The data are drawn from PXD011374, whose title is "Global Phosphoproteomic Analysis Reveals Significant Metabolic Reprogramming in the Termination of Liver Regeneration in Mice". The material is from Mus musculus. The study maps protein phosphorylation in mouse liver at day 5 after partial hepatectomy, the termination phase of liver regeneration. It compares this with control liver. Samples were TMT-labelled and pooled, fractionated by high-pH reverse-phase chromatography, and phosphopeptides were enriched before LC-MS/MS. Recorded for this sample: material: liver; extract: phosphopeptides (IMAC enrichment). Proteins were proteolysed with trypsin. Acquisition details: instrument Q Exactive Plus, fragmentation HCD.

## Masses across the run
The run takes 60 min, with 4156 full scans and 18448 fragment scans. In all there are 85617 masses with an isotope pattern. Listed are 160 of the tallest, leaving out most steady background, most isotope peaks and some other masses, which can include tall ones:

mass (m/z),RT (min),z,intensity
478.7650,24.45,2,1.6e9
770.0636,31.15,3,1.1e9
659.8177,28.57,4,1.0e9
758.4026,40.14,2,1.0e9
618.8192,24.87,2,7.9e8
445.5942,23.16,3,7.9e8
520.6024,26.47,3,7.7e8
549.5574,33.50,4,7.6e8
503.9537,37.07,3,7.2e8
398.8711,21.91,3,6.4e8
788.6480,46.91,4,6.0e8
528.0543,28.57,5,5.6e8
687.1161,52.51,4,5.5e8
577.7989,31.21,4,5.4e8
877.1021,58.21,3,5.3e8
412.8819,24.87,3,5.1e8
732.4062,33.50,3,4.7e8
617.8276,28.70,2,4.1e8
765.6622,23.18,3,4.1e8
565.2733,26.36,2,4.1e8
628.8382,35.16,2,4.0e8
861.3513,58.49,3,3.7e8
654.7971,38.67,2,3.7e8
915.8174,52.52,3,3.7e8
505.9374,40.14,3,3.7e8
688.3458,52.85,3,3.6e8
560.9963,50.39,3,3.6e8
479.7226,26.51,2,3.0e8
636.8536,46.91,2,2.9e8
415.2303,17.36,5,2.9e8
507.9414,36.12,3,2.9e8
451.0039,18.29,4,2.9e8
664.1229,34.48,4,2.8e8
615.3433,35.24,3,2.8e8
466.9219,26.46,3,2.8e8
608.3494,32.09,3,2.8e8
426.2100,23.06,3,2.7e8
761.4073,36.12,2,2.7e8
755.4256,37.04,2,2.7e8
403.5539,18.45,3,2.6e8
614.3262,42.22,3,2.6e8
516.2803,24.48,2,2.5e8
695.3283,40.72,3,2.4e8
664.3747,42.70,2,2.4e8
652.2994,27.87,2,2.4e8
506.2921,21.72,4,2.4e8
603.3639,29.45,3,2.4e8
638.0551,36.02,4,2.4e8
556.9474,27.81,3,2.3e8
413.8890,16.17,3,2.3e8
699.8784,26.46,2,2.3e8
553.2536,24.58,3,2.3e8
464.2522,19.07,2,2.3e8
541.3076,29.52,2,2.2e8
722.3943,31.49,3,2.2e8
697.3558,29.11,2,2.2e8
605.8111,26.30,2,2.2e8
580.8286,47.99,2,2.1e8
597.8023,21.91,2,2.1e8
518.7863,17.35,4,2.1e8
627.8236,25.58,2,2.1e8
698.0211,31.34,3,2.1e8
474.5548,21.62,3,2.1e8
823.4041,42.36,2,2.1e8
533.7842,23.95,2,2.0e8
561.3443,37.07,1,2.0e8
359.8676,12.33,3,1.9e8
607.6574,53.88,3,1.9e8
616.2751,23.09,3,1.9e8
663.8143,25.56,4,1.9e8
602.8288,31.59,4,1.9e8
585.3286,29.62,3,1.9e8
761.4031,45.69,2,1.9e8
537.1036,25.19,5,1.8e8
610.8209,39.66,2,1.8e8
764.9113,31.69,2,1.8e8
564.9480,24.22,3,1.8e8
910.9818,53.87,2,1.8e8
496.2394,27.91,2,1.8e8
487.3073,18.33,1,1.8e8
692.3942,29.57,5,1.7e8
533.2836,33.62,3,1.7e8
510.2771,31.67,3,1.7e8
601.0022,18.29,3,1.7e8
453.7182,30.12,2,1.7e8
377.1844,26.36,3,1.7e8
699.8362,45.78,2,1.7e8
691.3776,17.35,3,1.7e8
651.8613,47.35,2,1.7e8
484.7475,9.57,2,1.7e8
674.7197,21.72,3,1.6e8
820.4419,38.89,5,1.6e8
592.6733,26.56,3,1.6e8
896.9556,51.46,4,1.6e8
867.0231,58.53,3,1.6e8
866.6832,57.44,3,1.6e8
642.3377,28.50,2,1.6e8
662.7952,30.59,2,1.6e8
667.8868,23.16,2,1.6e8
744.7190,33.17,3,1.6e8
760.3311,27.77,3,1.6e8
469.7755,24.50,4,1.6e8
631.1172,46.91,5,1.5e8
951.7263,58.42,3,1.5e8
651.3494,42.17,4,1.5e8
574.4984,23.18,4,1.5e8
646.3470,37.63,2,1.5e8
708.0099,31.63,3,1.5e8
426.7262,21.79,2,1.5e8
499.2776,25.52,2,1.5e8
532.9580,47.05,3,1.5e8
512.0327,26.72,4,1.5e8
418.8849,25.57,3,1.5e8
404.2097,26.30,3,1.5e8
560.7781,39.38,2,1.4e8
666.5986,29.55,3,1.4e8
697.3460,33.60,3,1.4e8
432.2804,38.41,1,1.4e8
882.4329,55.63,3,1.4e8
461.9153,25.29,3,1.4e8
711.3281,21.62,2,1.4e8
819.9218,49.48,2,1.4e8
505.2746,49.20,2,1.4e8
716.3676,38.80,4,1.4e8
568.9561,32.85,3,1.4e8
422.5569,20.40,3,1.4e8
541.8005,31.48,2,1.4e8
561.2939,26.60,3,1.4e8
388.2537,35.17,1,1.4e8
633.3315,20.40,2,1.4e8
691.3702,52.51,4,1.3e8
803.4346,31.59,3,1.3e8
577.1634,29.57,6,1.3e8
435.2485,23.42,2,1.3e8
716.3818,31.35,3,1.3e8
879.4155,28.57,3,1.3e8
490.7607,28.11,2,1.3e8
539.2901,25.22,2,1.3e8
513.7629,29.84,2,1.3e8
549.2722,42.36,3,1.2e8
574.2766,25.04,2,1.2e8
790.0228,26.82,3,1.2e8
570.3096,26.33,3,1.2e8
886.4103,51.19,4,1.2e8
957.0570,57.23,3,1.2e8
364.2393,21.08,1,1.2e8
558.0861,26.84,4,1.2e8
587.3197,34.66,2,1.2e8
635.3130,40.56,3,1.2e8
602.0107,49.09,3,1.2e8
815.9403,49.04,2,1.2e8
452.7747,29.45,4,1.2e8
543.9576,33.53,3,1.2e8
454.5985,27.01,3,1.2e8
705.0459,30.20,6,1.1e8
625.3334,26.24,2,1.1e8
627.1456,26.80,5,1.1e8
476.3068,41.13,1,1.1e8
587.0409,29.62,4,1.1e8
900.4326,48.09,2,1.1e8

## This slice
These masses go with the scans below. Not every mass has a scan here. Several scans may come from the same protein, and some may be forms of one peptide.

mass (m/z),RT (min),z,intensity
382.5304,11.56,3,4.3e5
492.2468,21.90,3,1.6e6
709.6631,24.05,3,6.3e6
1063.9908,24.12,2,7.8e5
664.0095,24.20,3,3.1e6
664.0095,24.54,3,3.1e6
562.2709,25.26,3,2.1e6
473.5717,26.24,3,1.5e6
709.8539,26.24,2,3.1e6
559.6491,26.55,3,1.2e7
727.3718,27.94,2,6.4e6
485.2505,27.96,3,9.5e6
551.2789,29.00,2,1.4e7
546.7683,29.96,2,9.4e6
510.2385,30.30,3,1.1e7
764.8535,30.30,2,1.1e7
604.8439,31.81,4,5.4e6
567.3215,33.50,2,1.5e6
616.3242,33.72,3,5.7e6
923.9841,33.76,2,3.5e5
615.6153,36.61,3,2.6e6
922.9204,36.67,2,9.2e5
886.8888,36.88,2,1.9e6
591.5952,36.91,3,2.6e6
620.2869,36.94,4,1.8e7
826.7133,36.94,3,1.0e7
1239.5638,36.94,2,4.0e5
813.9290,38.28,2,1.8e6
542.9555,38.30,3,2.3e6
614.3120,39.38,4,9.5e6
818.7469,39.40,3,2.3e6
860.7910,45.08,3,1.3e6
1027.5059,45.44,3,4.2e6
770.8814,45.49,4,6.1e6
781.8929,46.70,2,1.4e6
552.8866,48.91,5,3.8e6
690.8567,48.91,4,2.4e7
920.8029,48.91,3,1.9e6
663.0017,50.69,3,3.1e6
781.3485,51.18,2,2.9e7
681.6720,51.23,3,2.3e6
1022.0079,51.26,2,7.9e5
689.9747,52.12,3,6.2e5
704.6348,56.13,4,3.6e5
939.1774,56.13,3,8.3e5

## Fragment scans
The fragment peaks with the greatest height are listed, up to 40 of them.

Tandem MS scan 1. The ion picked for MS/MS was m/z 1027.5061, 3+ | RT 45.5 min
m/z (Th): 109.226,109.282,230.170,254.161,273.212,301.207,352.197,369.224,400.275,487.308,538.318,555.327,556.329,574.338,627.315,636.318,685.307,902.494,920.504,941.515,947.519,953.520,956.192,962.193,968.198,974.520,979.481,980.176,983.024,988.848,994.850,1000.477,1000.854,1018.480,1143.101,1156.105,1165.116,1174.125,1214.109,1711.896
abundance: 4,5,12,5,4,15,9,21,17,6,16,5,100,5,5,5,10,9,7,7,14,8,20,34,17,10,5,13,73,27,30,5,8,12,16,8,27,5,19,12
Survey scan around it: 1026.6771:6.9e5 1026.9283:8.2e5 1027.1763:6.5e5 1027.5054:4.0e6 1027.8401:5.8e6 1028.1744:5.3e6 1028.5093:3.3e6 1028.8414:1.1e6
Explained peaks: cleaved tag 230.17, y2-H2O 254.16, a1 273.21, b1 301.21, y3-NH3 352.20, y3 369.22, b2 400.28, b3 487.31, b4-H3PO4 556.33, b10-H3PO4 2+ 636.32, b10 2+ 685.31, y20-NH3 2+ 974.52, y20 2+ 983.02, precursor-H3PO4 3+ 994.85, b8-H3PO4 1018.48, y24-H3PO4 2+ 1165.12, y24 2+ 1214.11, y18 1711.90
Best candidate: (+229.16)-AVSS(+79.97)PPTS(+79.97)PRPGSAATISSSASNIVPPR (prob. 90%)

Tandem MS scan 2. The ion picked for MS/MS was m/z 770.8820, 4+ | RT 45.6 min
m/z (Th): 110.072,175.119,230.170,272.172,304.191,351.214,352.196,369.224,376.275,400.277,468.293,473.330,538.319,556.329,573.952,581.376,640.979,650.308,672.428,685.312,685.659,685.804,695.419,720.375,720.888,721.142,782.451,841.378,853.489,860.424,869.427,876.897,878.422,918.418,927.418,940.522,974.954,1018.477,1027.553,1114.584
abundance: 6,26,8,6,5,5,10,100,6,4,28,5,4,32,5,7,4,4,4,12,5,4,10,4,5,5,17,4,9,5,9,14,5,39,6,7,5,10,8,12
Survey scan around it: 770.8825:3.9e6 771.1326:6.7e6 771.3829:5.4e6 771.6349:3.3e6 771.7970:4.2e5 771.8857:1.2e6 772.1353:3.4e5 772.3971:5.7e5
Same neutral mass as scan 1, at another charge and at about the same time. The peaks in common include that scan's b2, b10 2+ and y3.
Explained peaks: y1 175.12, cleaved tag 230.17, y2 272.17, y3-H2O 351.21, y3-NH3 352.20, y3 369.22, b2 400.28, y4 468.29, b4-H3PO4 556.33, y5 581.38, b10 2+ 685.31, y6 695.42, y7 782.45, b14 2+ 841.38, y8 853.49, b15 2+ 876.90, b16-H2O 2+ 918.42, b16 2+ 927.42, y9 940.52, b17-H2O 2+ 974.95, b8-H3PO4 1018.48, y10 1027.55, y11 1114.58
Best candidate: (+229.16)-AVSS(+79.97)PPTS(+79.97)PRPGSAATISSSASNIVPPR (prob. 70%); else (+229.16)-AVS(+79.97)SPPTS(+79.97)PRPGSAATISSSASNIVPPR (prob. 15%); else (+229.16)-AVSS(+79.97)PPT(+79.97)SPRPGSAATISSSASNIVPPR (prob. 5%)
Localization is not certain.

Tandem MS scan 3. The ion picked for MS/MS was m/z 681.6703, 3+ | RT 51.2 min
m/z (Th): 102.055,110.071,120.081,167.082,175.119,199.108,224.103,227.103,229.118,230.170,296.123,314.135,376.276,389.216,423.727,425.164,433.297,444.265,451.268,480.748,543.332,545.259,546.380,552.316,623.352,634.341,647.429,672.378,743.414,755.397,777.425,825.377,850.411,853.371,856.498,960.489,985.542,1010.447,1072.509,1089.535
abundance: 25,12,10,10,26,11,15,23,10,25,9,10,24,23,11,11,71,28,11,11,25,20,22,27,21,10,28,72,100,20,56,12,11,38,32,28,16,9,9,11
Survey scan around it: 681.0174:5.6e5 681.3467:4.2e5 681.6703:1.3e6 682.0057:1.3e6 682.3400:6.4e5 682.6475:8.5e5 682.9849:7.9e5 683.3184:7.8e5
Explained peaks: imm(E) 102.06, y1 175.12, int VE 229.12, cleaved tag 230.17, y7 2+ 389.22, y8-H3PO4 2+ 423.73, b2 444.27, y3 451.27, y9-H3PO4 2+ 480.75, b3 543.33, y4 552.32, y5 623.35, b4 672.38, b5 743.41, y7 777.43, b6 856.50, y9-H3PO4 960.49, b7 985.54, y10-H3PO4 1089.54
Best candidate: (+229.16)-VDVEALENS(+79.97)PGATYIR (prob. 99%)

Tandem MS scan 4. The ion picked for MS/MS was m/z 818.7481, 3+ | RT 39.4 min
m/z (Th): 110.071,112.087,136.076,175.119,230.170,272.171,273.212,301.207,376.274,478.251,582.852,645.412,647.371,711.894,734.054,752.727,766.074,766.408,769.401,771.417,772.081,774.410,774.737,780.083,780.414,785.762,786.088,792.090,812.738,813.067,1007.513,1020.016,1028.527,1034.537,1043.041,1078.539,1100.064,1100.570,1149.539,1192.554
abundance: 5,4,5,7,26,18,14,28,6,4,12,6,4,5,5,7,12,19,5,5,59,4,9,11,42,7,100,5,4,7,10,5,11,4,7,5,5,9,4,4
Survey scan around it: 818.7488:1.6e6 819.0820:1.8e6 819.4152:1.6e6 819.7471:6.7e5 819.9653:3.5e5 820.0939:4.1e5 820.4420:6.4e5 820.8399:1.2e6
Explained peaks: imm(H) 110.07, imm(R-NH3) 112.09, y1 175.12, cleaved tag 230.17, y2 272.17, a1 273.21, b1 301.21, y4-H3PO4 478.25, b9 2+ 582.85, b10 2+ 647.37, b11 2+ 711.89, precursor-H3PO4 3+ 786.09, precursor-H2O 3+ 812.74, precursor-NH3 3+ 813.07, y17-H3PO4 2+ 1028.53, b16-H3PO4 2+ 1043.04, y9-H3PO4 1192.55
Best candidate: (+229.16)-APALTPIRDEEWNRHS(+79.97)PR (prob. 90%)

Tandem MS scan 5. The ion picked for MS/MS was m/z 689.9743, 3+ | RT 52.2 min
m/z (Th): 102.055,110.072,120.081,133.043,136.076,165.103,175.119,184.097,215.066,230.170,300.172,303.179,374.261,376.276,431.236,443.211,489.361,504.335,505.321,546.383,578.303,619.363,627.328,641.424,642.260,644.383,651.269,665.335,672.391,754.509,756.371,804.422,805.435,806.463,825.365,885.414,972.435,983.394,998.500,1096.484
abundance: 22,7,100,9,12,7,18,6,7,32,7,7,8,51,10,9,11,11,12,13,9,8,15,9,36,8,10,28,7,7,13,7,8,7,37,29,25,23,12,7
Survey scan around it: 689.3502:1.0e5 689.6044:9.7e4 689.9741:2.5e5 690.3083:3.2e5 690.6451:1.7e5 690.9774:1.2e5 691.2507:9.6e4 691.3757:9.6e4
Explained peaks: imm(E) 102.06, imm(F) 120.08, imm(C(cam)) 133.04, y1 175.12, cleaved tag 230.17, y2 303.18, y3 431.24, y4 578.30, b4-H3PO4 627.33, y5 665.34, b5-H3PO4 756.37, y6 825.37, b6-H3PO4 885.41, y7 972.44, b6 983.39, b7-H3PO4 998.50, b7 1096.48
Best candidate: (+229.16)-QAS(+79.97)EEELFC(+57.02)SFQQR (prob. 99%)

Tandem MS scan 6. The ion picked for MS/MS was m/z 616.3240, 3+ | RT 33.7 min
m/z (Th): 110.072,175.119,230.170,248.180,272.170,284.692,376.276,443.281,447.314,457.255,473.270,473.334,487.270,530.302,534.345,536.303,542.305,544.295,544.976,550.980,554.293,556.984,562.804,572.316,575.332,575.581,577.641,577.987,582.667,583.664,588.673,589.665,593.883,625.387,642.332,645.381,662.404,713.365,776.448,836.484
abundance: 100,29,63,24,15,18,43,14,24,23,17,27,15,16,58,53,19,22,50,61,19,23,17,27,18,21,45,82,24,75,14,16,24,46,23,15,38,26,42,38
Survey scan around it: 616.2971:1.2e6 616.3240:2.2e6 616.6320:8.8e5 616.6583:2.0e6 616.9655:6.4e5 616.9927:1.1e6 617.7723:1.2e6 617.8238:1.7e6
Explained peaks: imm(H) 110.07, cleaved tag 230.17, y1 376.28, b2 443.28, y2 447.31, y6 2+ 457.26, b7-H3PO4 2+ 487.27, y3 534.35, b8-H3PO4 2+ 544.30, y8-NH3 2+ 554.29, y8 2+ 562.80, precursor-H3PO4 3+ 583.66, b4-H3PO4 625.39, y4-NH3 645.38, y4 662.40, y5 776.45, b6-H3PO4 836.48
Best candidate: (+229.16)-VNLS(+79.97)PNHNQSAK(+229.16) (prob. 99%)

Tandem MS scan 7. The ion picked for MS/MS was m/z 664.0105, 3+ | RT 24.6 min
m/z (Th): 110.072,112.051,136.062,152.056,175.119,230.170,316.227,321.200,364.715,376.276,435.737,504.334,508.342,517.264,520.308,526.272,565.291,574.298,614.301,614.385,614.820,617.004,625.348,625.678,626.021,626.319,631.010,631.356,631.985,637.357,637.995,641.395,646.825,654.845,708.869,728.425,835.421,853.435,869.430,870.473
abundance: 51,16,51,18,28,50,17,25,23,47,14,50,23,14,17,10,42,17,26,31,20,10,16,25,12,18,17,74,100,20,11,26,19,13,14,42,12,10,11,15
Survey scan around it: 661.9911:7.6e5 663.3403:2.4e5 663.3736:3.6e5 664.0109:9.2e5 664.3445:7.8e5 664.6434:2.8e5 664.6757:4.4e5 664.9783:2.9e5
Explained peaks: imm(H) 110.07, cleaved tag 230.17, y3 2+ 321.20, y4 2+ 364.72, y1 376.28, y2 504.33, y7 2+ 520.31, b9-H3PO4 2+ 526.27, precursor-H3PO4 3+ 631.36, y3 641.40, y4 728.43, b7-H3PO4 853.44
Best candidate: (+229.16)-T(+79.97)HSAGTSPTISHQK(+229.16) (prob. 45%); else (+229.16)-THS(+79.97)AGTSPTISHQK(+229.16) (prob. 30%); else (+229.16)-THSAGTS(+79.97)PTISHQK(+229.16) (prob. 5%); else something else (prob. 20%)
Localization is not certain.

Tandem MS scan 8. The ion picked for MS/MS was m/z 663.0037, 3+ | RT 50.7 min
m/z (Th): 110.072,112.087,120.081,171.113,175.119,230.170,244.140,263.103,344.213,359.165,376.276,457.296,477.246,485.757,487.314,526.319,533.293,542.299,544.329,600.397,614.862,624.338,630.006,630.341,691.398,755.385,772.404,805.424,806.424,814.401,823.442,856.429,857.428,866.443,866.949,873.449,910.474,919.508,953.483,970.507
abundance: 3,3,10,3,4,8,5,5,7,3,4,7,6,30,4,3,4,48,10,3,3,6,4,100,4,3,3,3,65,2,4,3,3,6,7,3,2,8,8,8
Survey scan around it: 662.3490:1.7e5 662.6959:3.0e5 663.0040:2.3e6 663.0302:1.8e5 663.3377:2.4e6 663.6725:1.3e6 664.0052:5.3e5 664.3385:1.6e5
Explained peaks: imm(R-NH3) 112.09, imm(F) 120.08, y1 175.12, cleaved tag 230.17, y2-H3PO4 244.14, int FD 263.10, b1 344.21, y3-H3PO4 359.17, b2 457.30, y9-H3PO4 2+ 485.76, b3-H2O 526.32, y10-H3PO4 2+ 542.30, b3 544.33, precursor-H3PO4 3+ 630.34, b4 691.40, y7-H3PO4 772.40, b5 806.42, b13 2+ 823.44, y8-H3PO4 873.45, b6 919.51, y9-H3PO4 970.51
Best candidate: (+229.16)-NLSFDIPTGSLRDS(+79.97)R (prob. 90%)

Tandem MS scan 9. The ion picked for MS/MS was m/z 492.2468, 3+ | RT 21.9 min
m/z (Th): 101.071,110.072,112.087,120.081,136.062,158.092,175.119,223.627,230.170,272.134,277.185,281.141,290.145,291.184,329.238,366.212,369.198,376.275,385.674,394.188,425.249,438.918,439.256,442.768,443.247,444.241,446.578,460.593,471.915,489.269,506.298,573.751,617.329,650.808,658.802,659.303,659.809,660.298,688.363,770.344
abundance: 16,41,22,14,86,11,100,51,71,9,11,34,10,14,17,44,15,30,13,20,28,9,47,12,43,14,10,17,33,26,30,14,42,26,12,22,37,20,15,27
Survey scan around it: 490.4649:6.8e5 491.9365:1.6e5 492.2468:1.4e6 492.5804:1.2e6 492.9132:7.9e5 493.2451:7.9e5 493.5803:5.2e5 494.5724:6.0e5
Explained peaks: imm(Q) 101.07, imm(R-NH3) 112.09, y1-NH3 158.09, y1 175.12, y3 2+ 223.63, cleaved tag 230.17, y2-H2O 272.13, y4 2+ 281.14, y2 290.15, b1 329.24, y6-NH3 2+ 385.67, y6 2+ 394.19, b2 489.27, y9 2+ 573.75, b3 617.33, b9 2+ 650.81, b4 688.36, y6-NH3 770.34
Best candidate: (+229.16)-VC(+57.02)QAPEDRDR (prob. 99%)

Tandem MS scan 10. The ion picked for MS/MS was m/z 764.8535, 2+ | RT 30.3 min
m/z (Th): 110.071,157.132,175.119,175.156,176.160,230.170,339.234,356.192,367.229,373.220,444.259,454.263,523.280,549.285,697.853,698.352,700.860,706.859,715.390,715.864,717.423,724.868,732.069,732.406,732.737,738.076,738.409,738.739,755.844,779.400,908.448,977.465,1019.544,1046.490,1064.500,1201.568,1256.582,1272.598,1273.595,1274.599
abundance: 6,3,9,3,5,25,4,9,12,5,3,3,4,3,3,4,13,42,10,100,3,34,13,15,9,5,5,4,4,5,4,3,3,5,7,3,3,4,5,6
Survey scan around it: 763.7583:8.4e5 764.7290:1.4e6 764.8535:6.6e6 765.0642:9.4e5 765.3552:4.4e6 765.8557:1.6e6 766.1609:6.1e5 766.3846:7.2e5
Explained peaks: imm(H) 110.07, y1 175.12, cleaved tag 230.17, a1 339.23, y3-NH3 356.19, b1 367.23, y3 373.22, y4 444.26, b2 454.26, b3-H3PO4 523.28, precursor-H3PO4 2+ 715.86, precursor-H2O 2+ 755.84, y7 779.40, y8 908.45, y9-H3PO4 977.47, y10-H3PO4 1064.50
Best candidate: (+229.16)-HSS(+79.97)ETFSAPTR (prob. 98%)

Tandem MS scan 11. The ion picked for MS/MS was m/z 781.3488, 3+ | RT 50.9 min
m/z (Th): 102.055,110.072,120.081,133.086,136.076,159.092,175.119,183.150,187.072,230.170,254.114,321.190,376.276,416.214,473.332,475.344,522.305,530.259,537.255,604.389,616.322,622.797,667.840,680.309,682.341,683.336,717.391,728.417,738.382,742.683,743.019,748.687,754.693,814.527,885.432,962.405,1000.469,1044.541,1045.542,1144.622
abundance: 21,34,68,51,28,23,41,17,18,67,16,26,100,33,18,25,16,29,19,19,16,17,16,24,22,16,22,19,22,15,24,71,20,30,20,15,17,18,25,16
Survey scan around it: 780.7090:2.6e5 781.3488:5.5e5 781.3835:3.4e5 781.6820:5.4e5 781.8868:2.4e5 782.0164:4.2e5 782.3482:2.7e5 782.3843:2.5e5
Explained peaks: imm(E) 102.06, imm(F) 120.08, imm(W) 159.09, y1 175.12, cleaved tag 230.17, b3-H3PO4 2+ 321.19, y4 522.31, b9-H3PO4 2+ 622.80, b10-H3PO4 2+ 680.31, y6 738.38, precursor-H3PO4 3+ 748.69, y7 885.43, y8 1000.47
Best candidate: (+229.16)-RWS(+79.97)GNESTDDFSELSFR (prob. 65%); else (+229.16)-RWSGNES(+79.97)TDDFSELSFR (prob. 15%); else (+229.16)-RWSGNEST(+79.97)DDFSELSFR (prob. 10%)
Localization is not certain.

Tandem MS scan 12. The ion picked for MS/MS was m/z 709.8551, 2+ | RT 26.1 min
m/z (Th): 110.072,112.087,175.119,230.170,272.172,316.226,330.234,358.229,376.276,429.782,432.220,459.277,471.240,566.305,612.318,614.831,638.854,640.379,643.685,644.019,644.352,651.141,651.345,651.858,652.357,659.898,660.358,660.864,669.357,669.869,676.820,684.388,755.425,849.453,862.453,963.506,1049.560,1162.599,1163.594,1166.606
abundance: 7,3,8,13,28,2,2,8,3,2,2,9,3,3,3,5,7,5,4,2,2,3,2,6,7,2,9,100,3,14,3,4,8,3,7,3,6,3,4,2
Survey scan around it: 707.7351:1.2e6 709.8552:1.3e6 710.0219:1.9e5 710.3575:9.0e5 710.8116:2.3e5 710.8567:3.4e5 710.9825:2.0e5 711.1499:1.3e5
Explained peaks: imm(R-NH3) 112.09, y1 175.12, cleaved tag 230.17, y2 272.17, a1 330.23, b1 358.23, b2 459.28, y5-H3PO4 566.31, precursor-H3PO4 2+ 660.86, b4 684.39, b5 755.43, y8-H3PO4 862.45, b7-NH3 963.51, b8-H3PO4 1049.56
Best candidate: (+229.16)-QTPQAPQS(+79.97)PR (prob. 99%)

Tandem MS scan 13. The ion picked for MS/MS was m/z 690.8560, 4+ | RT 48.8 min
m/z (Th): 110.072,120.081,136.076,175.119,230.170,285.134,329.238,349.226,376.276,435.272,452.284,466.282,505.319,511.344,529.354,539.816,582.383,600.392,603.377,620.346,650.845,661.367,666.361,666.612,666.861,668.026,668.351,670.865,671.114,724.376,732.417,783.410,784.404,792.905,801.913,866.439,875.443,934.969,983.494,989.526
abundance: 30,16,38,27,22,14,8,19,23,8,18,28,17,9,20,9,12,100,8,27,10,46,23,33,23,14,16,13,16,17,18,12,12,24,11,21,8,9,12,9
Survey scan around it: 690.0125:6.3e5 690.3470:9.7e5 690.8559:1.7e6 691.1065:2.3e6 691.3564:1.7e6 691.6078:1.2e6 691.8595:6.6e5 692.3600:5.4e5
Explained peaks: imm(H) 110.07, imm(F) 120.08, y1 175.12, cleaved tag 230.17, int HF 285.13, b1 329.24, y3 435.27, b7 2+ 466.28, b3-H2O 511.34, b3 529.35, b8 2+ 539.82, b4-H2O 582.38, b4 600.39, y11-H3PO4 2+ 650.85, y5 661.37, precursor-H3PO4 4+ 666.36, precursor-H3PO4 4+ isotope 666.61, precursor-H3PO4 4+ 2nd isotope 666.86, y12-H3PO4 2+ 724.38, y13-H3PO4 2+ 792.91, y14-H3PO4 2+ 866.44, y15-H3PO4 2+ 934.97, y16-H3PO4 2+ 983.49
Best candidate: (+229.16)-VLSAPPHFHFGQTNRT(+79.97)PEFLR (prob. 85%); else (+229.16)-VLSAPPHFHFGQT(+79.97)NRTPEFLR (prob. 15%)
Localization is not certain.

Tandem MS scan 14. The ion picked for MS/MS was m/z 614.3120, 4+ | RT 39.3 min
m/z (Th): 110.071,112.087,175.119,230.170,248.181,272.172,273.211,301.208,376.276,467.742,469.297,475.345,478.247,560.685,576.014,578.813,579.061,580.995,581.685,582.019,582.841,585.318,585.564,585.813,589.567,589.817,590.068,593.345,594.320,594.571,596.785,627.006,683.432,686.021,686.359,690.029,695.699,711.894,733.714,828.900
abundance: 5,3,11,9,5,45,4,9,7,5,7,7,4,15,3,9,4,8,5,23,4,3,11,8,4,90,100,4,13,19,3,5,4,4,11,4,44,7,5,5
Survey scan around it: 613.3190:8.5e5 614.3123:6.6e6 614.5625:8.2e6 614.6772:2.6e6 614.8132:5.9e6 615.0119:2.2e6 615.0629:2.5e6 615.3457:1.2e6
The same neutral mass as scan 4, in a different charge state and at about the same time. The peaks in common include that scan's b1, b11 2+, y1 and y2.
Explained peaks: imm(H) 110.07, imm(R-NH3) 112.09, y1 175.12, cleaved tag 230.17, y2 272.17, a1 273.21, b1 301.21, y7-H3PO4 2+ 467.74, b3 469.30, precursor-H3PO4 4+ 589.82, precursor-H3PO4 4+ isotope 590.07, y9-H3PO4 2+ 596.79, b14 3+ 627.01, b5 683.43, b11 2+ 711.89
Best candidate: (+229.16)-APALTPIRDEEWNRHS(+79.97)PR (prob. 90%)

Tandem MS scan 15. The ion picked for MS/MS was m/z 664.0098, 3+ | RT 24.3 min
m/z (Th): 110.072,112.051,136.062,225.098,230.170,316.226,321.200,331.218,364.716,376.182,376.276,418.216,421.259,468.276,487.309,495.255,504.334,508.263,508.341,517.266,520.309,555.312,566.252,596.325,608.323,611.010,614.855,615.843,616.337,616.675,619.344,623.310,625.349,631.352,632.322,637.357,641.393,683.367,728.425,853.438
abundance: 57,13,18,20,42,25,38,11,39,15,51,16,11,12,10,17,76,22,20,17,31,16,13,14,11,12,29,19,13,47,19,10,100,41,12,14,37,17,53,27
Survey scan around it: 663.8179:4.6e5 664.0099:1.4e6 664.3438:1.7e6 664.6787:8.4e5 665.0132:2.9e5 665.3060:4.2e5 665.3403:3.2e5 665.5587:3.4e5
Explained peaks: imm(H) 110.07, int HS 225.10, cleaved tag 230.17, y3 2+ 321.20, b1 331.22, y4 2+ 364.72, y1 376.28, y5 2+ 421.26, b2 468.28, y2-NH3 487.31, y2 504.33, y7 2+ 520.31, b3 555.31, b9-H2O 2+ 566.25, precursor-H3PO4 3+ 631.35, y3 641.39, b5 683.37, y4 728.43, b7-H3PO4 853.44
Best candidate: (+229.16)-THSAGTS(+79.97)PTISHQK(+229.16) (prob. 80%); else (+229.16)-THSAGT(+79.97)SPTISHQK(+229.16) (prob. 20%)
Localization is not certain.

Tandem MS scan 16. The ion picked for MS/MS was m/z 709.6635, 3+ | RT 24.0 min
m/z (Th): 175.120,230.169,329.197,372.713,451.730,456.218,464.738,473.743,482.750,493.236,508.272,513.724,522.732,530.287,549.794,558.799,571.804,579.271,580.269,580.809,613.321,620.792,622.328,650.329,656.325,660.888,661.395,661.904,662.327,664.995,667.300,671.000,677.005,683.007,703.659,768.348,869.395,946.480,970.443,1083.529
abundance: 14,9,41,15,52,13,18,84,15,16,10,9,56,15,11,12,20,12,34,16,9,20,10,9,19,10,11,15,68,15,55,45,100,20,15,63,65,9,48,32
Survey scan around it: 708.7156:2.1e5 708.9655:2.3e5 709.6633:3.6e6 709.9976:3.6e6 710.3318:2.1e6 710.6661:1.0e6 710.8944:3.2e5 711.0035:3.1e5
Explained peaks: y1 175.12, cleaved tag 230.17, b4-H3PO4 2+ 329.20, b5-H3PO4 2+ 372.71, b6-H2O 2+ 456.22, b7-H3PO4 2+ 473.74, y5 493.24, b7-H2O 2+ 513.72, b7 2+ 522.73, b8-H3PO4 2+ 530.29, b8 2+ 579.27, y6 580.27, b9-H3PO4 2+ 580.81, b9-H2O 2+ 620.79, y7 667.30, precursor-H3PO4 3+ 677.01, precursor-H2O 3+ 703.66, y8 768.35, y9 869.40, b7-H3PO4 946.48, y10 970.44, y11 1083.53
Best candidate: (+229.16)-RTTS(+79.97)SSDLTTTSSSSGSR (prob. 70%); else (+229.16)-RTT(+79.97)SSSDLTTTSSSSGSR (prob. 15%); else (+229.16)-RT(+79.97)TSSSDLTTTSSSSGSR (prob. 10%)
Localization is not certain.

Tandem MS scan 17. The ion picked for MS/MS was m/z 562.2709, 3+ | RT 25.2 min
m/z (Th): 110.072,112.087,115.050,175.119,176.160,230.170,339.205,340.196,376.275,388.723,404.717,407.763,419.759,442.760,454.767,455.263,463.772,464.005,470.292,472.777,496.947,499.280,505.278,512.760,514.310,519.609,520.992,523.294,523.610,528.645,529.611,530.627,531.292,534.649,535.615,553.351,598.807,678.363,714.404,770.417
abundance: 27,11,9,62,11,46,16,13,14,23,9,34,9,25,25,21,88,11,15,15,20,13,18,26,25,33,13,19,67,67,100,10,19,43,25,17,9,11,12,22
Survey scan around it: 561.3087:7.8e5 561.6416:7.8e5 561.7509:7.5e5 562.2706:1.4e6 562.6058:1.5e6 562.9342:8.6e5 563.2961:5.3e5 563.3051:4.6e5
Explained peaks: imm(H) 110.07, imm(R-NH3) 112.09, y1 175.12, cleaved tag 230.17, b4-H3PO4 2+ 340.20, b5-H3PO4 2+ 404.72, precursor-H3PO4 3+ 529.61, y5 531.29, y6 678.36
Best candidate: (+229.16)-RHSS(+79.97)ETFSAPTR (prob. 60%); else (+229.16)-RHS(+79.97)SETFSAPTR (prob. 30%)
Localization is not certain.

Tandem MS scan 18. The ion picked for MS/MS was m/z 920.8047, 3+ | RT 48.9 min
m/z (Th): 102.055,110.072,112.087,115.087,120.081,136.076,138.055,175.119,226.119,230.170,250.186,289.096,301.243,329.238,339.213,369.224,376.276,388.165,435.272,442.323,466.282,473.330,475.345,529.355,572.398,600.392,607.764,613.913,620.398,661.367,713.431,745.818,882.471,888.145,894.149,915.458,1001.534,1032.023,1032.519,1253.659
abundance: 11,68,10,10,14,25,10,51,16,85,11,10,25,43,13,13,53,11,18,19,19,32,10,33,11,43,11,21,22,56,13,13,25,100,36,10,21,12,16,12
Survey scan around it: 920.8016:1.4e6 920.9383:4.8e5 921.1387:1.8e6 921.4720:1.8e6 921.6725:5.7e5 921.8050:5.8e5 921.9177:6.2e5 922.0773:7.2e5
The same neutral mass as scan 13, at another charge and at about the same time. Shared peaks include scan 13's b1, b3, b4, b7 2+, y1, y3 and y5.
Explained peaks: imm(E) 102.06, imm(H) 110.07, imm(R-NH3) 112.09, imm(F) 120.08, y1 175.12, cleaved tag 230.17, a1 301.24, b1 329.24, y3 435.27, b2 442.32, b7 2+ 466.28, b3 529.36, a4 572.40, b4 600.39, y5 661.37, precursor-H3PO4 3+ 888.15, b16-H3PO4 2+ 1001.53, y17-H3PO4 2+ 1032.02, y17-H3PO4 2+ isotope 1032.52
Best candidate: (+229.16)-VLSAPPHFHFGQTNRT(+79.97)PEFLR (prob. 85%); else something else (prob. 15%)

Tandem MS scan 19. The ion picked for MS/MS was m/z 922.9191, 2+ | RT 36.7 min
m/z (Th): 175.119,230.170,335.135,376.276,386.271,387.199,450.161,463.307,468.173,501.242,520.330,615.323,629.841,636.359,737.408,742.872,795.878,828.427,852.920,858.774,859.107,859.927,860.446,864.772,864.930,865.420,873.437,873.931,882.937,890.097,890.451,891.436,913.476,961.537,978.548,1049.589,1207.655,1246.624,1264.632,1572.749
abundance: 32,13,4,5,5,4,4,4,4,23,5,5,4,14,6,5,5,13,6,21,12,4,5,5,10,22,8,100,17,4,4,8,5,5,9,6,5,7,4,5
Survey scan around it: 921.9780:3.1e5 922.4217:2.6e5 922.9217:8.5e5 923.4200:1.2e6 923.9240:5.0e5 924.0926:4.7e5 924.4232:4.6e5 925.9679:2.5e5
Explained peaks: y1 175.12, cleaved tag 230.17, b1 386.27, y3 387.20, y4 501.24, b3-H3PO4 615.32, precursor-H3PO4 2+ 873.93, b8-H3PO4 1246.62, b11-H3PO4 1572.75
Best candidate: (+229.16)-RC(+57.02)S(+79.97)IFQQDNPDR (prob. 90%)

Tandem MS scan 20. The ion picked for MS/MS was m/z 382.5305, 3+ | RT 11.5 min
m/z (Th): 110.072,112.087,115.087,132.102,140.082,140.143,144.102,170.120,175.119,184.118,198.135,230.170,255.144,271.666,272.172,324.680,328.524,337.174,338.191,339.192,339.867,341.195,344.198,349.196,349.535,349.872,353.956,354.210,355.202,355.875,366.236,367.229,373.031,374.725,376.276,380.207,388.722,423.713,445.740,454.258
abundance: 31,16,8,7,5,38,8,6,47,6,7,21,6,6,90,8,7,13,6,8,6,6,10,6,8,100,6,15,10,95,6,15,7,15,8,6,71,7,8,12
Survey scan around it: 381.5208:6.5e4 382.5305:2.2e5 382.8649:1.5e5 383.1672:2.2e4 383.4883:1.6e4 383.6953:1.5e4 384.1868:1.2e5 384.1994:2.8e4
Explained peaks: imm(H) 110.07, imm(R-NH3) 112.09, y1 175.12, b1 2+ 184.12, cleaved tag 230.17, y2-NH3 255.14, y2 272.17, y3-H3PO4 341.20, precursor-H3PO4 3+ 349.87, b4 2+ 354.21, b1 367.23, b5-H3PO4 2+ 388.72, b2 454.26
Best candidate: (+229.16)-HSPRS(+79.97)PR (prob. 65%); else something else (prob. 35%)

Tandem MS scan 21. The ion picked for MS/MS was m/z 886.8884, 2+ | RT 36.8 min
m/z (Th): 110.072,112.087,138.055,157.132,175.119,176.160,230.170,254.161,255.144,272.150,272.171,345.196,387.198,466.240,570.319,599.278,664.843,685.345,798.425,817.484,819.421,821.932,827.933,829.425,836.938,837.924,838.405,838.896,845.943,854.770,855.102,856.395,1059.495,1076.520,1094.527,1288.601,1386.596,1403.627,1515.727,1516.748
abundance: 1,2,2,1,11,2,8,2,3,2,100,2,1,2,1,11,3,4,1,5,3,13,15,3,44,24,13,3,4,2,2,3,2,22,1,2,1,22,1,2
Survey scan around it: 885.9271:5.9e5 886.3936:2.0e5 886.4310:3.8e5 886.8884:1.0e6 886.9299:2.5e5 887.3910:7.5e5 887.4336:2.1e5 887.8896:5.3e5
Explained peaks: imm(R-NH3) 112.09, y1 175.12, cleaved tag 230.17, y2-H2O 254.16, y2-NH3 255.14, y2 272.17, y3 387.20, b3-H3PO4 570.32, y5 599.28, b4-H3PO4 685.35, b5-H3PO4 798.43, b7-H3PO4 1076.52, b9-H3PO4 1288.60, b10-H3PO4 1403.63
Best candidate: (+229.16)-S(+79.97)RDDLYDPDDPR (prob. 99%)

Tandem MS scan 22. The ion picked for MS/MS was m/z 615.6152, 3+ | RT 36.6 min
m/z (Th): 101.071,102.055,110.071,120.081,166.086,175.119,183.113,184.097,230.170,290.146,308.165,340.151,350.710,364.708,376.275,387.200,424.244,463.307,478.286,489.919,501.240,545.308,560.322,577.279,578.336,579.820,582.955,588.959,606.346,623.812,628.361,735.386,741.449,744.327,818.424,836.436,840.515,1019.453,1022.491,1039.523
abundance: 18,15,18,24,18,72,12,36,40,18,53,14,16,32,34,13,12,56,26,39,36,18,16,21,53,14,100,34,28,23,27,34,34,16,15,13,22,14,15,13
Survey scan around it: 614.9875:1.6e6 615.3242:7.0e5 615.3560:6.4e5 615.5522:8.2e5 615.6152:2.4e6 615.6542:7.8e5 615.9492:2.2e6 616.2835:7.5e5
Same neutral mass as scan 19, at another charge and at about the same time. Shared peaks include that scan's y1, y3 and y4.
Explained peaks: imm(Q) 101.07, imm(F) 120.08, y1 175.12, cleaved tag 230.17, y2 290.15, b3-H3PO4 2+ 308.17, b4-H3PO4 2+ 364.71, y3 387.20, y4 501.24, precursor-H3PO4 3+ 582.96, b8-H3PO4 2+ 623.81, y6 744.33, y8 1019.45
Best candidate: (+229.16)-RC(+57.02)S(+79.97)IFQQDNPDR (prob. 99%)

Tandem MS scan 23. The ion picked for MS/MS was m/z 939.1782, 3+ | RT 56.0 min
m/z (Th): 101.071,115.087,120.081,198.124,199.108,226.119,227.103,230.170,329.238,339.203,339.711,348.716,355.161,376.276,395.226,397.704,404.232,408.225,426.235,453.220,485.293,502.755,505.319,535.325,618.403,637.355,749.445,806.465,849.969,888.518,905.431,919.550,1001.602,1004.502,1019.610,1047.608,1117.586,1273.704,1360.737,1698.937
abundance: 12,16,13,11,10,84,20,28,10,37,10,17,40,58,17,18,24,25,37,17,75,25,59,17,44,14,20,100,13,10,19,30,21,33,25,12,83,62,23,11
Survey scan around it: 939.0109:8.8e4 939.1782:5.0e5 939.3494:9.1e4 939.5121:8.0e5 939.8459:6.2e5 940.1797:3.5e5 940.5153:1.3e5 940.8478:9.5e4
Explained peaks: imm(Q) 101.07, int PQ-CO 198.12, int PE-CO 199.11, int PQ 226.12, int PE 227.10, cleaved tag 230.17, b1 329.24, int LPQ 339.20, int PEQ 355.16, y1 376.28, y5-NH3 2+ 395.23, int PQLS 426.24, b3-H3PO4 485.29, y2 505.32, int PPQVL 535.33, y3 618.40, y9 2+ 637.36, y4 749.45, y5 806.47, y13 2+ 849.97, b6 905.43, y6 919.55, b7 1004.50, b8-H3PO4 1019.61, y7 1047.61, b8 1117.59, y9 1273.70, y10 1360.74, y13 1698.94
Best candidate: (+229.16)-VSS(+79.97)PPQVLPQLSPEQLGMIEK(+229.16) (prob. 85%); else (+229.16)-VS(+79.97)SPPQVLPQLSPEQLGMIEK(+229.16) (prob. 15%)
Localization is not certain.

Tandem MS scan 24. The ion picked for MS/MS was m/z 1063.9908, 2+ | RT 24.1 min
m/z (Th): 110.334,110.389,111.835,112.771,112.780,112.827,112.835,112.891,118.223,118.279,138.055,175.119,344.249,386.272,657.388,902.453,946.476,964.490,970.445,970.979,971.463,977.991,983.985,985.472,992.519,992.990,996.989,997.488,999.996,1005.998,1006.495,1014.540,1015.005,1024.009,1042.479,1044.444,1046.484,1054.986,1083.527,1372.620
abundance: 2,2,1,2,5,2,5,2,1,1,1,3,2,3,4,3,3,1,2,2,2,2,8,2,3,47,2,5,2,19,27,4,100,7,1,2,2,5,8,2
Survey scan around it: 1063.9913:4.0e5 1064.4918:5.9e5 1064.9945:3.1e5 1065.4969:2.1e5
Explained peaks: y1 175.12, b1 386.27, b4-H3PO4 657.39, b7-H3PO4 946.48, y10 970.45, precursor-H3PO4 2+ 1015.01, precursor-H2O 2+ 1054.99, y11 1083.53, y14 1372.62
Best candidate: (+229.16)-RTTS(+79.97)SSDLTTTSSSSGSR (prob. 45%); else (+229.16)-RT(+79.97)TSSSDLTTTSSSSGSR (prob. 20%); else (+229.16)-RTT(+79.97)SSSDLTTTSSSSGSR (prob. 15%); else something else (prob. 20%)
Localization is not certain.

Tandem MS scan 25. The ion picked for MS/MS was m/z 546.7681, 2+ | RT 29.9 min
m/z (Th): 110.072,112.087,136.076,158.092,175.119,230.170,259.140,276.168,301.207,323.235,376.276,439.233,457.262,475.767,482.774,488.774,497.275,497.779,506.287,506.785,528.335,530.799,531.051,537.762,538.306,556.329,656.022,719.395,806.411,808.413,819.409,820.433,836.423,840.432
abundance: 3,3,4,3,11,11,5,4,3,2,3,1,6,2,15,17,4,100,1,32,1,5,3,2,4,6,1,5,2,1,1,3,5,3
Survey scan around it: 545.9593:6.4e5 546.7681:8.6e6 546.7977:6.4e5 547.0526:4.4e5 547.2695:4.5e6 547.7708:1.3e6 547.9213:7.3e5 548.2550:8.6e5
Explained peaks: imm(R-NH3) 112.09, imm(Y) 136.08, y1-NH3 158.09, y1 175.12, cleaved tag 230.17, y2-NH3 259.14, y2 276.17, b1 301.21, y3 439.23, b3-H3PO4 457.26, precursor-H3PO4 2+ 497.78, precursor-H2O 2+ 537.76, y4 538.31, b4-H3PO4 556.33, b5-H3PO4 719.40, b6-H3PO4 820.43
Best candidate: (+229.16)-ASS(+79.97)VYTR (prob. 55%); else (+229.16)-AS(+79.97)SVYTR (prob. 40%)
Localization is not certain.

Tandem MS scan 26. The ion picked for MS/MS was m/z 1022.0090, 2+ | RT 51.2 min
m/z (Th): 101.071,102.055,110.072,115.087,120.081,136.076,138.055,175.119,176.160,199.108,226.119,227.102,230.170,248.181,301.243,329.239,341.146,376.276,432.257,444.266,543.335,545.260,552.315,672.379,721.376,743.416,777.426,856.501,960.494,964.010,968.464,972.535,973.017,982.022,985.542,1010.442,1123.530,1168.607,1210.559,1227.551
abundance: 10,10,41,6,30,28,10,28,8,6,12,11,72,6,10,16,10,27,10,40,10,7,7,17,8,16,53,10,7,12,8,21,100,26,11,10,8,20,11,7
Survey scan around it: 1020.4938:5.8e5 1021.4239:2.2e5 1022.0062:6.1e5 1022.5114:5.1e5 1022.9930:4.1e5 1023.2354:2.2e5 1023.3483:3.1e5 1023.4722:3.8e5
The same neutral mass as scan 3, at another charge and at about the same time. Recurring here: that scan's b3, b4, b5, b6, b7, y1, y4 and y7.
Explained peaks: imm(E) 102.06, imm(Y) 136.08, y1 175.12, int PGA 226.12, cleaved tag 230.17, a1 301.24, b1 329.24, b2 444.27, b3 543.34, y4 552.32, b4 672.38, b5 743.42, y7 777.43, b6 856.50, y9-H3PO4 960.49, precursor-H3PO4 2+ 973.02, b7 985.54, b9-H3PO4 1168.61
Best candidate: (+229.16)-VDVEALENS(+79.97)PGATYIR (prob. 99%)

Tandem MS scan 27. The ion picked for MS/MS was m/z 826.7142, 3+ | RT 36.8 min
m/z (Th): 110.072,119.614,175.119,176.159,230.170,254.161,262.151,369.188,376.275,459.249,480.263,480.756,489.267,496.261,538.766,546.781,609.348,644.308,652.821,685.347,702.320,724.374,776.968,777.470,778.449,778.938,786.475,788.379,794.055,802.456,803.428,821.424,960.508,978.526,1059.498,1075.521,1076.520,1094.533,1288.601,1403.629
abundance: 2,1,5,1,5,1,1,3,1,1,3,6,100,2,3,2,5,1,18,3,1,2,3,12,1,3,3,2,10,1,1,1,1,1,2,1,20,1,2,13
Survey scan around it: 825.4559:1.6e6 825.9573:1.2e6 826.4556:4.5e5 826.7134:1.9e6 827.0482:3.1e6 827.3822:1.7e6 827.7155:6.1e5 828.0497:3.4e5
Explained peaks: imm(H) 110.07, y1 175.12, cleaved tag 230.17, int PR 254.16, y2 262.15, int DPR 369.19, y8-H2O 2+ 480.26, y8-NH3 2+ 480.76, y8 2+ 489.27, y4 496.26, b7-H3PO4 2+ 538.77, y9 2+ 546.78, y5 609.35, y11-NH3 2+ 644.31, y11 2+ 652.82, b4-H3PO4 685.35, b10-H3PO4 2+ 702.32, y6 724.37, precursor-H3PO4 3+ 794.06, y8-NH3 960.51, y9-NH3 1075.52, b7-H3PO4 1076.52, b9-H3PO4 1288.60, b10-H3PO4 1403.63
Best candidate: (+229.16)-S(+79.97)RDDLYDPDDPRDLPHSR (prob. 99%)

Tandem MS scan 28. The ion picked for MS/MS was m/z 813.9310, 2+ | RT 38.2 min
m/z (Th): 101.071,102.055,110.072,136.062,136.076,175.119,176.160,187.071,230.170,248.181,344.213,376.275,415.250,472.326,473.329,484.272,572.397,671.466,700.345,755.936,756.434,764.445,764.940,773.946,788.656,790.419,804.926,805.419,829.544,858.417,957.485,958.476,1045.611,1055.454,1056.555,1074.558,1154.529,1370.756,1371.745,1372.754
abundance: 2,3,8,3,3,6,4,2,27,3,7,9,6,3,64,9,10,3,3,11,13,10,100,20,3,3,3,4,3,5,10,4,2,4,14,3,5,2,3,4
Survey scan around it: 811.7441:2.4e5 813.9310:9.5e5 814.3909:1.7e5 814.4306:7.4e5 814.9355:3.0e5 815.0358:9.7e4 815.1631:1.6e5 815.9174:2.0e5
Explained peaks: imm(E) 102.06, cleaved tag 230.17, b1 344.21, y1 376.28, b2 415.25, y2 473.33, b3-H3PO4 484.27, y3 572.40, y4 671.47, b5-H3PO4 700.35, precursor-H3PO4 2+ 764.94, precursor-H2O 2+ 804.93, precursor-NH3 2+ 805.42, b7-H3PO4 858.42, b8-H3PO4 957.49, y8 1045.61, b8 1055.45, b9-H3PO4 1056.56, b9 1154.53
Best candidate: (+229.16)-NAS(+79.97)SESAVVPK(+229.16) (prob. 98%)

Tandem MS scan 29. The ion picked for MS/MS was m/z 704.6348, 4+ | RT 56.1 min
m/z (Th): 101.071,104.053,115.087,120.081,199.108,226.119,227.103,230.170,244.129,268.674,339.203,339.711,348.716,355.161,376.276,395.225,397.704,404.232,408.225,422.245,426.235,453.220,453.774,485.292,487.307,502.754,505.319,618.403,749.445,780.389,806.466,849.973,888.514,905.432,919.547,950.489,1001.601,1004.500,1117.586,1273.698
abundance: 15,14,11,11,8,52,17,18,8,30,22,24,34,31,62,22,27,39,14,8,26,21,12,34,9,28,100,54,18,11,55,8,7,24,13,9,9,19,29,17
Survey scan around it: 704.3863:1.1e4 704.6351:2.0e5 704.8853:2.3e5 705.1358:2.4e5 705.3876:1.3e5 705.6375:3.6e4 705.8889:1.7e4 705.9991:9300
The same neutral mass as scan 23, in a different charge state and at about the same time. Recurring here: that scan's y1, y2, y3, y4, y5, y6, y9 and y13 2+.
Explained peaks: imm(Q) 101.07, imm(M) 104.05, int PE-CO 199.11, int PQ 226.12, int PE 227.10, cleaved tag 230.17, int LPQ 339.20, int PEQ 355.16, y1 376.28, y5-NH3 2+ 395.23, int PQLS 426.24, b3-H3PO4 485.29, y2-H2O 487.31, y2 505.32, y3 618.40, y4 749.45, y5 806.47, y13 2+ 849.97, b6 905.43, y6 919.55, b7 1004.50, b8 1117.59, y9 1273.70
Best candidate: (+229.16)-VSS(+79.97)PPQVLPQLSPEQLGMIEK(+229.16) (prob. 80%); else (+229.16)-VS(+79.97)SPPQVLPQLSPEQLGMIEK(+229.16) (prob. 15%)
Localization is not certain.

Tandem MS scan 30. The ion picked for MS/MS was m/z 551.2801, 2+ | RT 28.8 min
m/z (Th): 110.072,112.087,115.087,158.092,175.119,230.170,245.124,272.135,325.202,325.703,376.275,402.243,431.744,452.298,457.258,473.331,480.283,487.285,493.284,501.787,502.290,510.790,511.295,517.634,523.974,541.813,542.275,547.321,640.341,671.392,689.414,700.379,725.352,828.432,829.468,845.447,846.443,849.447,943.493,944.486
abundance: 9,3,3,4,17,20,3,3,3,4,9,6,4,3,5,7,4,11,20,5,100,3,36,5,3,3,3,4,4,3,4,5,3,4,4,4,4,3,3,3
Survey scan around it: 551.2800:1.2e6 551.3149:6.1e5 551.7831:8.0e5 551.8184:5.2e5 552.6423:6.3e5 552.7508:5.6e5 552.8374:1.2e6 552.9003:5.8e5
Explained peaks: imm(R-NH3) 112.09, y1-NH3 158.09, y1 175.12, cleaved tag 230.17, y2-NH3 245.12, b3-H3PO4 457.26, precursor-H3PO4 2+ 502.29, precursor-H2O 2+ 542.28, y5 547.32, b5-H3PO4 671.39, b7-H3PO4 829.47
Best candidate: (+229.16)-ASS(+79.97)LTASR (prob. 50%); else (+229.16)-AS(+79.97)SLTASR (prob. 35%)
Localization is not certain.

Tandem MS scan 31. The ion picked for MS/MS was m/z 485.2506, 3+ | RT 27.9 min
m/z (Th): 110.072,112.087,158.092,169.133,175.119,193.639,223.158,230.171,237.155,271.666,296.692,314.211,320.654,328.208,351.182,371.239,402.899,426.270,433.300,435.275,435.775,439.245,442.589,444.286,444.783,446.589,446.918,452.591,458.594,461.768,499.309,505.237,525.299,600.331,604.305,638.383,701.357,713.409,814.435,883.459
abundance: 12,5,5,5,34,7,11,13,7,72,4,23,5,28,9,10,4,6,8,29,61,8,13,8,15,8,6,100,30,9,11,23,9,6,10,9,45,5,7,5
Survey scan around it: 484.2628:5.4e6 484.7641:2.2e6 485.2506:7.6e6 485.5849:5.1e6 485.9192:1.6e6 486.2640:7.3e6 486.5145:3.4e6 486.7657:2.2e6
Explained peaks: imm(R-NH3) 112.09, y1-NH3 158.09, y1 175.12, b1 2+ 193.64, cleaved tag 230.17, b2 2+ 237.16, b3-H3PO4 2+ 271.67, b3 2+ 320.65, b4-H3PO4 2+ 328.21, y6 2+ 351.18, b6-H3PO4 2+ 426.27, precursor-H3PO4 3+ 452.59, y4 505.24, y5 604.31, y6 701.36, y7 814.44, y8-H3PO4 883.46
Best candidate: (+229.16)-RSS(+79.97)LPVSNER (prob. 95%); else (+229.16)-RS(+79.97)SLPVSNER (prob. 5%)
Localization is not certain.

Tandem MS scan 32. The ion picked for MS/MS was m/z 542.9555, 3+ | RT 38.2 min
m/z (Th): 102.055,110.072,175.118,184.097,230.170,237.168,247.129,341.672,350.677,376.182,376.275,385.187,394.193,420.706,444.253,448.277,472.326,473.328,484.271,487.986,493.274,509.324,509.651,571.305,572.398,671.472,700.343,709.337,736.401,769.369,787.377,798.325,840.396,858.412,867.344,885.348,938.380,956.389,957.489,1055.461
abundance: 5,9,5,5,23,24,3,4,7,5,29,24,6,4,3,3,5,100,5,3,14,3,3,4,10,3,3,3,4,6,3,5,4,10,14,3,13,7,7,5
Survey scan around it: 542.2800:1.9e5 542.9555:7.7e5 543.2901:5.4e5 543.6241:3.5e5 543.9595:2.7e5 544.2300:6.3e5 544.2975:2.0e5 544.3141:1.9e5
Same neutral mass as scan 28, in a different charge state and at about the same time. Shared peaks include scan 28's b8, y1, y2, y3 and y4.
Explained peaks: imm(E) 102.06, cleaved tag 230.17, y2 2+ 237.17, y1 376.28, y2 473.33, b3-H3PO4 484.27, b4-H3PO4 571.31, y3 572.40, y4 671.47, b5-H3PO4 700.34, b6-H3PO4 787.38, b5 798.33, b7-H3PO4 858.41, b6-H2O 867.34, b6 885.35, b7-H2O 938.38, b7 956.39, b8-H3PO4 957.49, b8 1055.46
Best candidate: (+229.16)-NAS(+79.97)SESAVVPK(+229.16) (prob. 85%); else (+229.16)-NASS(+79.97)ESAVVPK(+229.16) (prob. 15%)
Localization is not certain.

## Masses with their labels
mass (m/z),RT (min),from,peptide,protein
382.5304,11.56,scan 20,(+229.16)-HSPRS(+79.97)PR (uncertain),"Lsr, if the peptide is right"
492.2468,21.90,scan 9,(+229.16)-VC(+57.02)QAPEDRDR,Dnmbp
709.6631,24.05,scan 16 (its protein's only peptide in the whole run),(+229.16)-RTTS(+79.97)SSDLTTTSSSSGSR (site uncertain),Dcaf10 (rests on one peptide)
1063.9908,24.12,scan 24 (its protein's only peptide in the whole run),(+229.16)-RTTS(+79.97)SSDLTTTSSSSGSR (site uncertain),Dcaf10 (rests on one peptide)
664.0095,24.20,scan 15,(+229.16)-THSAGTS(+79.97)PTISHQK(+229.16) (site uncertain),Irs1
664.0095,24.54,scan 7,(+229.16)-T(+79.97)HSAGTSPTISHQK(+229.16) (site uncertain),Irs1
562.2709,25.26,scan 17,(+229.16)-RHSS(+79.97)ETFSAPTR (site uncertain),Irs1
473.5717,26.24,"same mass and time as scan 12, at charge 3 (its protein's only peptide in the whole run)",(+229.16)-QTPQAPQS(+79.97)PR,Tpr (rests on one peptide)
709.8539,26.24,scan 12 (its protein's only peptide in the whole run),(+229.16)-QTPQAPQS(+79.97)PR,Tpr (rests on one peptide)
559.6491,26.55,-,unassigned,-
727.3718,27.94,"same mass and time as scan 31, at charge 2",(+229.16)-RSS(+79.97)LPVSNER (site uncertain),Vps13d
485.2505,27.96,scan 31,(+229.16)-RSS(+79.97)LPVSNER (site uncertain),Vps13d
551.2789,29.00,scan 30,(+229.16)-ASS(+79.97)LTASR (site uncertain),Dnmbp
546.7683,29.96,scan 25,(+229.16)-ASS(+79.97)VYTR (site uncertain),Ccr5
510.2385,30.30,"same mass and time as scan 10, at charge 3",(+229.16)-HSS(+79.97)ETFSAPTR,Irs1
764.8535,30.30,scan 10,(+229.16)-HSS(+79.97)ETFSAPTR,Irs1
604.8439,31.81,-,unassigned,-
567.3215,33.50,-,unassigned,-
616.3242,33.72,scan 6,(+229.16)-VNLS(+79.97)PNHNQSAK(+229.16),Irs1
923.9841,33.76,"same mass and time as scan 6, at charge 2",(+229.16)-VNLS(+79.97)PNHNQSAK(+229.16),Irs1
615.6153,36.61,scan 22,(+229.16)-RC(+57.02)S(+79.97)IFQQDNPDR,Ccr5
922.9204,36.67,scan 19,(+229.16)-RC(+57.02)S(+79.97)IFQQDNPDR,Ccr5
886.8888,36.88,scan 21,(+229.16)-S(+79.97)RDDLYDPDDPR,Lsr
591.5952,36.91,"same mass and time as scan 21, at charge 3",(+229.16)-S(+79.97)RDDLYDPDDPR,Lsr
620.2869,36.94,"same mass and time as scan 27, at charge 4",(+229.16)-S(+79.97)RDDLYDPDDPRDLPHSR,Lsr
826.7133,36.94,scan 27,(+229.16)-S(+79.97)RDDLYDPDDPRDLPHSR,Lsr
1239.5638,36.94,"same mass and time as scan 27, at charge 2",(+229.16)-S(+79.97)RDDLYDPDDPRDLPHSR,Lsr
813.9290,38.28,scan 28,(+229.16)-NAS(+79.97)SESAVVPK(+229.16),Vps13d
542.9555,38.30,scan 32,(+229.16)-NAS(+79.97)SESAVVPK(+229.16) (site uncertain),Vps13d
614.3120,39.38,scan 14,(+229.16)-APALTPIRDEEWNRHS(+79.97)PR,Lsr
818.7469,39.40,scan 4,(+229.16)-APALTPIRDEEWNRHS(+79.97)PR,Lsr
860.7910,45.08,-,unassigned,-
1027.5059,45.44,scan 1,(+229.16)-AVSS(+79.97)PPTS(+79.97)PRPGSAATISSSASNIVPPR,Srp72
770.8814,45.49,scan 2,(+229.16)-AVSS(+79.97)PPTS(+79.97)PRPGSAATISSSASNIVPPR (site uncertain),Srp72
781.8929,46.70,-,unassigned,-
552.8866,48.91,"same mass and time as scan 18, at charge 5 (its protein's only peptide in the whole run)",(+229.16)-VLSAPPHFHFGQTNRT(+79.97)PEFLR,Eef1g (rests on one peptide)
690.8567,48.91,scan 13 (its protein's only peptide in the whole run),(+229.16)-VLSAPPHFHFGQTNRT(+79.97)PEFLR (site uncertain),Eef1g (rests on one peptide)
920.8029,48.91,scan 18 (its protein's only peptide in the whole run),(+229.16)-VLSAPPHFHFGQTNRT(+79.97)PEFLR,Eef1g (rests on one peptide)
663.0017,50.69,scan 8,(+229.16)-NLSFDIPTGSLRDS(+79.97)R,Vps13d
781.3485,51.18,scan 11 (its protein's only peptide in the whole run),(+229.16)-RWS(+79.97)GNESTDDFSELSFR (site uncertain),Lrch4 (rests on one peptide)
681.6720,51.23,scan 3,(+229.16)-VDVEALENS(+79.97)PGATYIR,Srp72
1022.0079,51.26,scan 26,(+229.16)-VDVEALENS(+79.97)PGATYIR,Srp72
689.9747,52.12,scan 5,(+229.16)-QAS(+79.97)EEELFC(+57.02)SFQQR,Amdhd1
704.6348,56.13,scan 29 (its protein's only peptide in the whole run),(+229.16)-VSS(+79.97)PPQVLPQLSPEQLGMIEK(+229.16) (site uncertain),Nr1h3 (rests on one peptide)
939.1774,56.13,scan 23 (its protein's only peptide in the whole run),(+229.16)-VSS(+79.97)PPQVLPQLSPEQLGMIEK(+229.16) (site uncertain),Nr1h3 (rests on one peptide)

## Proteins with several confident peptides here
- Scans 1, 2, 3 and 26: 2 peptides of Signal recognition particle subunit SRP72 (Srp72, F8VQC1). These scans cover residues 516-531 and 618-645 of its 671 residues.
- Scans 4, 14, 21 and 27: 3 peptides of Lipolysis-stimulated lipoprotein receptor (Lsr, Q99KG5). These scans cover residues 392-409 and 473-490 of its 594 residues. Scan 20 may belong here too.
- Scans 6, 7, 10, 15 and 17: 4 peptides of Insulin receptor substrate 1 (Irs1, P35569). These scans cover residues 520-533, 1071-1082 and 1094-1105 of its 1233 residues.
- Scans 8, 28, 31 and 32: 3 peptides of Vacuolar protein sorting 13D (Vps13d, B1ART2). These scans cover residues 1026-1040, 2433-2443 and 2453-2462 of its 4390 residues.
- Scans 9 and 30: 2 peptides of Dynamin-binding protein (Dnmbp, Q6TXD4). These scans cover residues 478-485 and 1499-1508 of its 1580 residues.
- Scans 19, 22 and 25: 2 peptides of C-C chemokine receptor type 5 (Ccr5, P51682). These scans cover residues 325-343 of its 354 residues.